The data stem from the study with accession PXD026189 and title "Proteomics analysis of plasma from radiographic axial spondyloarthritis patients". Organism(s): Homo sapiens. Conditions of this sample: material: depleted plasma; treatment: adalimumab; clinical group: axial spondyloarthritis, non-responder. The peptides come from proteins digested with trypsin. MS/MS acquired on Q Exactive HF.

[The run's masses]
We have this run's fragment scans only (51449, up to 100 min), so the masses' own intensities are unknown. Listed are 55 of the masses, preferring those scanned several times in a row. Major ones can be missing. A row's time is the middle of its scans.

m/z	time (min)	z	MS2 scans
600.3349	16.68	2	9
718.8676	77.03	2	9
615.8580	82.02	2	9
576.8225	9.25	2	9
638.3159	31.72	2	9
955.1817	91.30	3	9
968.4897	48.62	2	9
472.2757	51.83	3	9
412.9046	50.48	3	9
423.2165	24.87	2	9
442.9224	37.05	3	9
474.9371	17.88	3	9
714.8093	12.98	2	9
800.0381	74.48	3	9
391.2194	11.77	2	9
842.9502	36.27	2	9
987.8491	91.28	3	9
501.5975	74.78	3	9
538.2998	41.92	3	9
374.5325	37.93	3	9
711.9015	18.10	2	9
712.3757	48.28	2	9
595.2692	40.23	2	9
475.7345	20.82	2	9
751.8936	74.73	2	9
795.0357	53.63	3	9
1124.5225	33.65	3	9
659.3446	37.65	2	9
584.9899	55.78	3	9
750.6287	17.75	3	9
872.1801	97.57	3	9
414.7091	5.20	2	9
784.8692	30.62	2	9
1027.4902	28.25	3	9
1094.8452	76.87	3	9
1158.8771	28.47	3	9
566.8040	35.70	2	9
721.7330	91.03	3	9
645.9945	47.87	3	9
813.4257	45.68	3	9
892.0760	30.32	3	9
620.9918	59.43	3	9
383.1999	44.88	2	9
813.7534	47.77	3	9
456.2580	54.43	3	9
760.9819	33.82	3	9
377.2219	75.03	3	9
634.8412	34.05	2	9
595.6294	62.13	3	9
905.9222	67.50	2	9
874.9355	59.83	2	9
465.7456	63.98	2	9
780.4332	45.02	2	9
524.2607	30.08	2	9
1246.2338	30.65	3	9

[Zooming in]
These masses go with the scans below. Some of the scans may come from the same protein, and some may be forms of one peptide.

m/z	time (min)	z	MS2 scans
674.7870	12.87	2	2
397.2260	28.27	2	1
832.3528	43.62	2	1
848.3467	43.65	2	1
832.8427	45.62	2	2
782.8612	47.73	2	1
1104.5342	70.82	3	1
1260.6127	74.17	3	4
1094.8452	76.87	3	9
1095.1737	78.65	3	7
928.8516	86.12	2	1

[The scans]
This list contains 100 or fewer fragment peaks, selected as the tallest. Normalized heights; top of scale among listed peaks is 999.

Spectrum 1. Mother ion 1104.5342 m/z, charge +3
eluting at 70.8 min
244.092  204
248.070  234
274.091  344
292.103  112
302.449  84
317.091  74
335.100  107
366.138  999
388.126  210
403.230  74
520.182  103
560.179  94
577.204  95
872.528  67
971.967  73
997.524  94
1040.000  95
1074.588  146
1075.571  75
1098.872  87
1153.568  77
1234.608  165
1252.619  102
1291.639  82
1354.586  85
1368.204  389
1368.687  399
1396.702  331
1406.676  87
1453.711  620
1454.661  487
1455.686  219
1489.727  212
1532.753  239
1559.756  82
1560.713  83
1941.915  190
Sequence: SC[Carbamidomethyl]SANGPGLYLIHGPNLYC[Carbamidomethyl]YSDVEKLNAAK
Reliability: high
Source protein: Hemopexin (HPX, P02790)
Explained peaks:
y4: 403.23
y8: 872.53
y10: 1074.59
y13: 1560.71
y17: 1941.92
y18²⁺: 1040.00
y21²⁺: 1234.61
y24²⁺: 1368.20
y25²⁺: 1396.70
y26²⁺: 1453.71
y28²⁺: 1532.75
b2: 248.07
b3: 335.10
b5: 520.18
b6: 577.20
b3-H2O: 317.09
b4-H2O: 388.13
b6-NH3: 560.18
precursor-NH3³⁺: 1098.87

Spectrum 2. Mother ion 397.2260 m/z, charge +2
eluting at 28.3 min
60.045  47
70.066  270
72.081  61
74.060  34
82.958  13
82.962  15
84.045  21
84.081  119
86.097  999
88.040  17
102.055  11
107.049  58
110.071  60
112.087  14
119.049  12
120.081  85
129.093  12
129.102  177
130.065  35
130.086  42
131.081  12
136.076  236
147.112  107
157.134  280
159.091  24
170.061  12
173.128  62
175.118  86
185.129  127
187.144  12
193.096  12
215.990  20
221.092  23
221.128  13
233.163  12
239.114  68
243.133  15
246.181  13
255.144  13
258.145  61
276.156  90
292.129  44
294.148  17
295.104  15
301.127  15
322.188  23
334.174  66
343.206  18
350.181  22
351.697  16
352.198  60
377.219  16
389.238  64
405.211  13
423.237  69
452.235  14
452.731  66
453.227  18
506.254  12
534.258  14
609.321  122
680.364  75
Sequence: LAGYLEK
Reliability: high
Source protein: Keratin, type I cuticular Ha5 (KRT35, Q92764) (or a close relative), a common contaminant
Explained peaks:
y1: 147.11
y2: 276.16
y3: 389.24
y5: 609.32
y6: 680.36
b2: 185.13
b4: 405.21
y1-H2O: 129.10
y1-NH3: 130.09
y2-H2O: 258.15
a2: 157.13
a4: 377.22
internal GY-CO: 193.10
internal GY: 221.09
internal LE: 243.13
internal AGY: 292.13
internal GYL: 334.17
imm E-H2O: 84.05
imm K-NH3: 84.08
imm L/I: 86.10
imm E: 102.06
imm Y: 136.08

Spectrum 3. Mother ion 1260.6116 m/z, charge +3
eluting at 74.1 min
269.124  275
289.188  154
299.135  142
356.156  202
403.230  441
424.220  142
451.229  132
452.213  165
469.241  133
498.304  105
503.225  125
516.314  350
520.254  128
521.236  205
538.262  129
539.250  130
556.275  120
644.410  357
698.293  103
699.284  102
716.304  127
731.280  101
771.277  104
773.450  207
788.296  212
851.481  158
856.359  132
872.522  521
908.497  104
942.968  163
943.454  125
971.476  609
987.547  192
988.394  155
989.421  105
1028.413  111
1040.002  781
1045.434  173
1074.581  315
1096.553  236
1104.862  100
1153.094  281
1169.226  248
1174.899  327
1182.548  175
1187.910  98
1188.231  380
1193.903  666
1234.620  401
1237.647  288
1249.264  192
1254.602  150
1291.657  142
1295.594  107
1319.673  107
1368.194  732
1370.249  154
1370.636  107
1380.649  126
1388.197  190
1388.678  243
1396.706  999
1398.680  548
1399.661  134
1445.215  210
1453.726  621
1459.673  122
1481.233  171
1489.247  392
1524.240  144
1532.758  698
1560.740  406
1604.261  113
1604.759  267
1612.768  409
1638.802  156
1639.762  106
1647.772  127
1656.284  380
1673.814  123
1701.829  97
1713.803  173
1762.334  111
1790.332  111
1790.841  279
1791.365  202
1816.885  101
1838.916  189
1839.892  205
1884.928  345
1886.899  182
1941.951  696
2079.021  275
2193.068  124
Relative to scan 1, this peptide measures about 468.23 Da heavier. Recurring here: scan 1's y13, y17, y18²⁺, y21²⁺, y24²⁺, y25²⁺, y26²⁺ and y28²⁺. Moved by the same mass: scan 1's b2 to 716.30 (b7 here), b6 to 1045.43 (b11 here).
Sequence: SLGPNSC[Carbamidomethyl]SANGPGLYLIHGPNLYC[Carbamidomethyl]YSDVEKLNAAK
Reliability: very high
Source protein: Hemopexin (HPX, P02790)
Explained peaks:
y3: 289.19
y4: 403.23
y5: 516.31
y6: 644.41
y7: 773.45
y8: 872.52
y9: 987.55
y10: 1074.58
y11: 1237.65
y13: 1560.74
y14: 1673.81
y16: 1884.93
y16²⁺: 942.97
y17: 1941.95
y17²⁺: 971.48
y18: 2079.02
y18²⁺: 1040.00
y19²⁺: 1096.55
y20²⁺: 1153.09
y21²⁺: 1234.62
y23²⁺: 1319.67
y24²⁺: 1368.19
y25²⁺: 1396.71
y26²⁺: 1453.73
y27²⁺: 1489.25
y28²⁺: 1532.76
y29²⁺: 1612.77
y30²⁺: 1656.28
y32³⁺: 1174.90
y33²⁺: 1790.33
y33³⁺: 1193.90
b5: 469.24
b6: 556.28
b7: 716.30
b11: 1045.43
b17: 1701.83
b18: 1838.92
y12-NH3: 1380.65
y25-NH3²⁺: 1388.20
y26-NH3²⁺: 1445.22
y28-NH3²⁺: 1524.24
y29-NH3²⁺: 1604.26
y30-NH3²⁺: 1647.77
b5-H2O: 451.23
b5-NH3: 452.21
b6-H2O: 538.26
b6-NH3: 539.25
b7-H2O: 698.29
b7-NH3: 699.28
b9-H2O: 856.36
b11-NH3: 1028.41
precursor-H2O³⁺: 1254.60
internal GPN: 269.12
internal PNS: 299.14
internal GPNS: 356.16
y29-NH3²⁺ 13C: 1604.76
y33²⁺ 13C: 1790.84

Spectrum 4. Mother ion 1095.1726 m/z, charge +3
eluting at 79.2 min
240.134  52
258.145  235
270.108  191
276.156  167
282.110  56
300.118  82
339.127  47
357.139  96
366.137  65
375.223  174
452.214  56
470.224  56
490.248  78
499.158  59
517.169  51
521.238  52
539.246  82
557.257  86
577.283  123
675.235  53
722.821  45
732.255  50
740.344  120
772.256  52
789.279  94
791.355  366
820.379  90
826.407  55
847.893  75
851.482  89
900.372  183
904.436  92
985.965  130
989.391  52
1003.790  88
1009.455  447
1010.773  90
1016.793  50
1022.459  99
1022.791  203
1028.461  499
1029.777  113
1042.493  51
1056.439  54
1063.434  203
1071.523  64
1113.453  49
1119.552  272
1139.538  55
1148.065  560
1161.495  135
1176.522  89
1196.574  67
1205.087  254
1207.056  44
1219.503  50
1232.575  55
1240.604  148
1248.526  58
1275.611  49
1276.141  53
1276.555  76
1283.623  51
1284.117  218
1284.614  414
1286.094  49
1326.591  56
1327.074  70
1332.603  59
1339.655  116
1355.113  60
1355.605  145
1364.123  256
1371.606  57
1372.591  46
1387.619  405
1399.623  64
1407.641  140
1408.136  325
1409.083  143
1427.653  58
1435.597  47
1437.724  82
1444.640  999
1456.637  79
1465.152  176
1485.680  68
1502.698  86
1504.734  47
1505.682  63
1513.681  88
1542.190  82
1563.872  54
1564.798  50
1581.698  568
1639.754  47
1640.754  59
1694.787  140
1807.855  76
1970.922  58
Relative to scan 3, this peptide measures about 496.32 Da lighter. Shifted by that mass, divided by the ion's charge: that scan's y32³⁺ to 1009.46 (y27³⁺ here), y33²⁺ to 1542.19 (y28²⁺ here), y33³⁺ to 1028.46 (y28³⁺ here).
Sequence: SLGPN[Deamidated]SC[Carbamidomethyl]SANGPGLYLIHGPNLYC[Carbamidomethyl]YSDVEK
Reliability: very high
Source protein: Hemopexin (HPX, P02790)
Explained peaks:
y2: 276.16
y3: 375.22
y4: 490.25
y5: 577.28
y6: 740.34
y7: 900.37
y8: 1063.43
y9: 1176.52
y11: 1387.62
y12: 1444.64
y12²⁺: 722.82
y13: 1581.70
y13²⁺: 791.36
y14: 1694.79
y14²⁺: 847.89
y15: 1807.86
y15²⁺: 904.44
y16: 1970.92
y16²⁺: 985.97
y17²⁺: 1042.49
y19²⁺: 1119.55
y20²⁺: 1148.07
y21²⁺: 1205.09
y22²⁺: 1240.60
y23²⁺: 1284.12
y24²⁺: 1364.12
y25²⁺: 1407.64
y26²⁺: 1465.15
y27²⁺: 1513.68
y27³⁺: 1009.46
y28²⁺: 1542.19
y28³⁺: 1028.46
b3: 258.15
b5: 470.22
b6: 557.26
b10: 989.39
y20-NH3²⁺: 1139.54
y21-NH3²⁺: 1196.57
y23-NH3²⁺: 1275.61
y24-H2O²⁺: 1355.11
y24-NH3²⁺: 1355.61
y26-NH3²⁺: 1456.64
b3-H2O: 240.13
b5-H2O: 452.21
b6-H2O: 539.25
internal GPN[Deamidated]: 270.11
internal PN[Deamidated]S-H2O: 282.11
internal PN[Deamidated]S: 300.12
internal GPN[Deamidated]S: 357.14
y23²⁺ 13C: 1284.61
y25²⁺ 13C: 1408.14

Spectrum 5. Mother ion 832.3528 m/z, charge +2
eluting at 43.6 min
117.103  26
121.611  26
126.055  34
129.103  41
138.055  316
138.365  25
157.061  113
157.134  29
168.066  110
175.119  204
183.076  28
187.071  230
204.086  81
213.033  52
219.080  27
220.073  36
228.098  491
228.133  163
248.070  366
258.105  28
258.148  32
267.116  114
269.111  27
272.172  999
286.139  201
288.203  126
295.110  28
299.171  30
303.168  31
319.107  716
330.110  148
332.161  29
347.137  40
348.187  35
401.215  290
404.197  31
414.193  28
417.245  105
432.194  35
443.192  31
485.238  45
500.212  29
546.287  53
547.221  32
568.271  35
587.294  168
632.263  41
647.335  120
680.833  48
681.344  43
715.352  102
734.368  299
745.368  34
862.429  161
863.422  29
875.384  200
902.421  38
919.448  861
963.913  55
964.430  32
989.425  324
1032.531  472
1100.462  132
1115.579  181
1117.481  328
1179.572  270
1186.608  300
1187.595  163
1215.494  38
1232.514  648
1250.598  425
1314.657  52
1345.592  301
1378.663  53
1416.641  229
Sequence: SC[Carbamidomethyl]ALDQNC[Carbamidomethyl]QWEPR
Reliability: very high
Source protein: Attractin (ATRN, O75882)
Explained peaks:
y1: 175.12
y2: 272.17
y3: 401.22
y4: 587.29
y5: 715.35
y6: 875.38
y7: 989.43
y8: 1117.48
y9: 1232.51
y10: 1345.59
y11: 1416.64
b2: 248.07
b3: 319.11
b4: 432.19
b5: 547.22
y8-NH3: 1100.46
y9-NH3: 1215.49
a2: 220.07
a4: 404.20

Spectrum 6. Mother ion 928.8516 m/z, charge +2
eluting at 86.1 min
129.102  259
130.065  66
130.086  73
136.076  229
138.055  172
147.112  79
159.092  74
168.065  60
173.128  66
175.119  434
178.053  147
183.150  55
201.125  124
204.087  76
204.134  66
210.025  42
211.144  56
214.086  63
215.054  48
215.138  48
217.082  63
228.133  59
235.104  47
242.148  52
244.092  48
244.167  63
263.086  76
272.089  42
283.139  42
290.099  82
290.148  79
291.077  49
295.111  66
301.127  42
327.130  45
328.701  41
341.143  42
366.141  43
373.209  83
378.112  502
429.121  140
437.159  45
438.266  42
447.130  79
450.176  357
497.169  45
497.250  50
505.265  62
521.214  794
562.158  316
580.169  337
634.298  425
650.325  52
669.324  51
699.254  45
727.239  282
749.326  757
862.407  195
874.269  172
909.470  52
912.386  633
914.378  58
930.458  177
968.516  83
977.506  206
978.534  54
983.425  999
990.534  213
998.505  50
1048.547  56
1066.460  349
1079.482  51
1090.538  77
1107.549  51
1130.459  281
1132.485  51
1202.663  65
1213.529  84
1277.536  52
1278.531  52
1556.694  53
Sequence: C[Pyro-carbamidomethyl]FSSDFM[Oxidation]AYDIAC[Carbamidomethyl]DR
Reliability: moderate
Source protein: Attractin (ATRN, O75882), if the peptide is right
Explained peaks:
y1: 175.12
y2: 290.15
y3: 450.18
y4: 521.21
y5: 634.30
y6: 749.33
y7: 912.39
y8: 983.43
y9: 1130.46
y10: 1277.54
b2: 291.08
b3: 378.11
b5: 580.17
b6: 727.24
b7: 874.27
y9-CH4SO: 1066.46
y10-CH4SO: 1213.53
b4-H2O: 447.13
b5-H2O: 562.16
a2: 263.09
internal SSD-H2O: 272.09
internal SSD: 290.10
internal FM[Oxidation]: 295.11
internal SDFM[Oxidation]: 497.17
imm Y: 136.08
y10 13C: 1278.53

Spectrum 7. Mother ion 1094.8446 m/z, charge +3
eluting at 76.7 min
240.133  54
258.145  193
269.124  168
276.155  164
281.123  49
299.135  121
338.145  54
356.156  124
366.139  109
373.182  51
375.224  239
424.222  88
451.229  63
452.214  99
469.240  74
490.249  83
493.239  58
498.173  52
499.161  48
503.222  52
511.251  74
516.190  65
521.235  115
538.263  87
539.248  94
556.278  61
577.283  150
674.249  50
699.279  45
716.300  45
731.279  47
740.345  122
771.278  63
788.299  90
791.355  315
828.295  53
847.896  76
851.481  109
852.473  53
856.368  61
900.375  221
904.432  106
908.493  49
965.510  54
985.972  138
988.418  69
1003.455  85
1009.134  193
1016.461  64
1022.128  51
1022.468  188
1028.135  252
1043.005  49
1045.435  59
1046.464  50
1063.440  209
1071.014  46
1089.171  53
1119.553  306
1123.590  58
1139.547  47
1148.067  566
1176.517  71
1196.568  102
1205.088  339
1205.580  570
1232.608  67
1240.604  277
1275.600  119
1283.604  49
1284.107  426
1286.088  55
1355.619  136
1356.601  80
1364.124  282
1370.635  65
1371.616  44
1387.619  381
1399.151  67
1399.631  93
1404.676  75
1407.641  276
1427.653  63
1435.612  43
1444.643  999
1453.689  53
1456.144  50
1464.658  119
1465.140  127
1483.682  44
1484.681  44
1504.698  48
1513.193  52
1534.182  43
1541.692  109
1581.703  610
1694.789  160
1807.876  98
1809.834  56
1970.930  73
Relative to scan 4, this peptide measures about 0.98 Da lighter. Shared peaks include scan 4's y16²⁺, y19²⁺, y20²⁺, y21²⁺, y22²⁺, y23²⁺, y24²⁺ and y25²⁺. Moved by the same mass, divided by the ion's charge: that scan's b5 to 469.24, b6 to 556.28, b10 to 988.42, y26²⁺ to 1464.66, y27²⁺ to 1513.19.
Sequence: SLGPNSC[Carbamidomethyl]SANGPGLYLIHGPNLYC[Carbamidomethyl]YSDVEK
Reliability: very high
Source protein: Hemopexin (HPX, P02790)
Explained peaks:
y2: 276.16
y3: 375.22
y4: 490.25
y5: 577.28
y6: 740.35
y7: 900.38
y8: 1063.44
y9: 1176.52
y11: 1387.62
y12: 1444.64
y13: 1581.70
y13²⁺: 791.36
y14: 1694.79
y14²⁺: 847.90
y15: 1807.88
y15²⁺: 904.43
y16: 1970.93
y16²⁺: 985.97
y18²⁺: 1071.01
y19²⁺: 1119.55
y20²⁺: 1148.07
y21²⁺: 1205.09
y22²⁺: 1240.60
y23²⁺: 1284.11
y24²⁺: 1364.12
y25²⁺: 1407.64
y26²⁺: 1464.66
y27²⁺: 1513.19
y27³⁺: 1009.13
y28²⁺: 1541.69
y28³⁺: 1028.14
b3: 258.15
b5: 469.24
b6: 556.28
b7: 716.30
b10: 988.42
b11: 1045.44
y20-NH3²⁺: 1139.55
y21-NH3²⁺: 1196.57
y23-NH3²⁺: 1275.60
y24-NH3²⁺: 1355.62
y25-NH3²⁺: 1399.15
y26-NH3²⁺: 1456.14
y27-NH3²⁺: 1504.70
b3-H2O: 240.13
b5-H2O: 451.23
b5-NH3: 452.21
b6-H2O: 538.26
b6-NH3: 539.25
b7-NH3: 699.28
b9-H2O: 856.37
precursor-NH3³⁺: 1089.17
internal GPN: 269.12
internal PNS-H2O: 281.12
internal PNS: 299.14
internal GPNS: 356.16
y21²⁺ 13C: 1205.58

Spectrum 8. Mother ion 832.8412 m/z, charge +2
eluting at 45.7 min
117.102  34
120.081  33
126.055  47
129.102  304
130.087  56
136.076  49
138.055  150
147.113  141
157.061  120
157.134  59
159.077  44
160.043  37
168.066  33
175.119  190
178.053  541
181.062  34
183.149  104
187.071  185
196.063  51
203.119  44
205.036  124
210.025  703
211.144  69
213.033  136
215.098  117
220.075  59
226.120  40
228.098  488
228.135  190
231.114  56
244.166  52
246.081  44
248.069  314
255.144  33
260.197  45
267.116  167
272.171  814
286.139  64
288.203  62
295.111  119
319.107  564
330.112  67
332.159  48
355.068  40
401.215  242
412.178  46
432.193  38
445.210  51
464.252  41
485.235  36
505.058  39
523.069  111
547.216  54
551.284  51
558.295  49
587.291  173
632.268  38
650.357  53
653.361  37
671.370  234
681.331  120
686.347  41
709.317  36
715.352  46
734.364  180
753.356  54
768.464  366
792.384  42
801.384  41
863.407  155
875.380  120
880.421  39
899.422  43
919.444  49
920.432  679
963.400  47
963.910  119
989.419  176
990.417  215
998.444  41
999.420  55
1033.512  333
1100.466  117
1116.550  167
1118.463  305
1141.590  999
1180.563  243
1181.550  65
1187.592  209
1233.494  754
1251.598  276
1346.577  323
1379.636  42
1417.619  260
Against scan 5, this peptide measures about 0.98 Da heavier. Recurring here: that scan's b5, y1, y2, y3, y4, y5, y6 and y7. Shifted by that mass: scan 5's y8 to 1118.46, y9 to 1233.49, y10 to 1346.58, y11 to 1417.62.
Sequence: SC[Carbamidomethyl]ALDQ[Deamidated]NC[Carbamidomethyl]QWEPR
Reliability: moderate
Competing matches: SC[Carbamidomethyl]ALDQN[Deamidated]C[Carbamidomethyl]QWEPR - very low
Source protein: Attractin (ATRN, O75882)
Explained peaks, taking the likeliest candidate:
y1: 175.12
y2: 272.17
y3: 401.22
y4: 587.29
y5: 715.35
y6: 875.38
y7: 989.42
y8: 1118.46
y9: 1233.49
y10: 1346.58
y11: 1417.62
y11²⁺: 709.32
b2: 248.07
b3: 319.11
b4: 432.19
b5: 547.22
y2-NH3: 255.14
y8-H2O: 1100.47
a2: 220.08
y7 13C: 990.42

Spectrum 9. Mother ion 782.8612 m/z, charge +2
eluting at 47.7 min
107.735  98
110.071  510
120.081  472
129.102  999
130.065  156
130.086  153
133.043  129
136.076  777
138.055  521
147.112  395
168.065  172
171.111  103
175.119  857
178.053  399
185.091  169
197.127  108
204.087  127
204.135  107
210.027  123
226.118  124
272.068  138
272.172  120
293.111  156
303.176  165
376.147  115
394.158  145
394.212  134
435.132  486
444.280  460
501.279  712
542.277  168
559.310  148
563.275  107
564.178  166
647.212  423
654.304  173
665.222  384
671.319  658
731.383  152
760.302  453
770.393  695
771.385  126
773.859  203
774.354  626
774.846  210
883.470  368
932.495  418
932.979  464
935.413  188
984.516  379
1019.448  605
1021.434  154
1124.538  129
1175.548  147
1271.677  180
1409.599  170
Sequence: C[Pyro-carbamidomethyl]QYETLVENNRR
Reliability: moderate
Source protein: Keratin, type I cuticular Ha5 (KRT35, Q92764) (or a close relative), a common contaminant, if the peptide is right
Explained peaks:
y1: 175.12
y4: 559.31
y6²⁺: 394.21
y8²⁺: 501.28
b2: 272.07
b3: 435.13
b4: 564.18
b5: 665.22
y4-NH3: 542.28
y5-NH3: 671.32
y6-NH3: 770.39
y7-NH3: 883.47
y8-NH3: 984.52
b5-H2O: 647.21
b6-H2O: 760.30
precursor-H2O²⁺: 773.86
precursor-NH3²⁺: 774.35
internal YE: 293.11
internal YET: 394.16
imm Y: 136.08

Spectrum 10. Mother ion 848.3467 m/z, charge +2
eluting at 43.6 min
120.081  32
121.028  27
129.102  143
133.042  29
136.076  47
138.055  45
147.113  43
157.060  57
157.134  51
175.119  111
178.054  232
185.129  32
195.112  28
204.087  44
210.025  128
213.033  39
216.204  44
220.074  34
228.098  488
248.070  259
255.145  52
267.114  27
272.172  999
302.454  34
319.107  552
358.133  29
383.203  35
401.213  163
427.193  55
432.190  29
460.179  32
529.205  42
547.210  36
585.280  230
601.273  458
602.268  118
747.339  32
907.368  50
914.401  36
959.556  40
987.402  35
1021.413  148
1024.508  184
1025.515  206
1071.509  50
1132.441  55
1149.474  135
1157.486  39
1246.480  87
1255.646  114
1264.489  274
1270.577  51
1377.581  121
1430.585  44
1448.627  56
Relative to scan 5, this peptide measures about 31.99 Da heavier. The peaks in common include scan 5's b2, b3, b4, b5, y1, y2 and y3. Shifted by that mass: that scan's y5 to 747.34, y6 to 907.37, y7 to 1021.41, y8 to 1149.47, y9 to 1264.49.
Sequence: SC[Carbamidomethyl]ALDQNC[Carbamidomethyl]QW[Dioxidation]EPR
Reliability: high
Source protein: Attractin (ATRN, O75882)
Explained peaks:
y1: 175.12
y2: 272.17
y3: 401.21
y5: 747.34
y6: 907.37
y7: 1021.41
y8: 1149.47
y9: 1264.49
y10: 1377.58
y11: 1448.63
b2: 248.07
b3: 319.11
b4: 432.19
b5: 547.21
y2-NH3: 255.15
y3-H2O: 383.20
y4-H2O: 601.27
y8-NH3: 1132.44
y9-H2O: 1246.48
b5-H2O: 529.21
a2: 220.07
internal AL-CO: 157.13
internal AL: 185.13
internal DQN: 358.13
imm C(cam): 133.04

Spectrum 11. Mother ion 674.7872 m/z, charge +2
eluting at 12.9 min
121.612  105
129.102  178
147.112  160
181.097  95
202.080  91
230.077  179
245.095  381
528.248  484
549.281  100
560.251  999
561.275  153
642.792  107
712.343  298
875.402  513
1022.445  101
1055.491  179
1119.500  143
Sequence: DNPM[Oxidation]YYC[Carbamidomethyl]NKK
Reliability: very high
Source protein: Attractin (ATRN, O75882)
Explained peaks:
y1: 147.11
y4: 549.28
y5: 712.34
y6: 875.40
y7: 1022.45
y8: 1119.50
y8²⁺: 560.25
b2: 230.08
y1-H2O: 129.10
y8-CH4SO: 1055.49
y8-CH4SO²⁺: 528.25
a2: 202.08
precursor-CH4SO²⁺: 642.79
internal PM[Oxidation]: 245.10

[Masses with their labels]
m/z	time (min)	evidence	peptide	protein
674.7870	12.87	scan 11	DNPM[Oxidation]YYC[Carbamidomethyl]NKK	ATRN
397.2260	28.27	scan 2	LAGYLEK	KRT35 (or a close relative), a contaminant
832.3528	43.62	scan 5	SC[Carbamidomethyl]ALDQNC[Carbamidomethyl]QWEPR	ATRN
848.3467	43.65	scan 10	SC[Carbamidomethyl]ALDQNC[Carbamidomethyl]QW[Dioxidation]EPR	ATRN
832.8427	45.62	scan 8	SC[Carbamidomethyl]ALDQ[Deamidated]NC[Carbamidomethyl]QWEPR (site uncertain)	ATRN
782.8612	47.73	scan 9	C[Pyro-carbamidomethyl]QYETLVENNRR (uncertain)	KRT35 (or a close relative), a contaminant, if the peptide is right
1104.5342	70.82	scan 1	SC[Carbamidomethyl]SANGPGLYLIHGPNLYC[Carbamidomethyl]YSDVEKLNAAK	HPX
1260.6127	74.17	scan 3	SLGPNSC[Carbamidomethyl]SANGPGLYLIHGPNLYC[Carbamidomethyl]YSDVEKLNAAK	HPX
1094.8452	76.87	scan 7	SLGPNSC[Carbamidomethyl]SANGPGLYLIHGPNLYC[Carbamidomethyl]YSDVEK	HPX
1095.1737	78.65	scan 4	SLGPN[Deamidated]SC[Carbamidomethyl]SANGPGLYLIHGPNLYC[Carbamidomethyl]YSDVEK	HPX
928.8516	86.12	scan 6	C[Pyro-carbamidomethyl]FSSDFM[Oxidation]AYDIAC[Carbamidomethyl]DR (uncertain)	ATRN, if the peptide is right

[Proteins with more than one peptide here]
- Scans 1, 3, 4 and 7: 3 peptides of Hemopexin (HPX, P02790). These scans cover residues 412-446 of its 462 residues.
- Scans 5, 8, 10 and 11: 2 peptides of Attractin (ATRN, O75882). These scans cover residues 750-759 and 764-776 of its 1429 residues. Scan 6 may belong here too.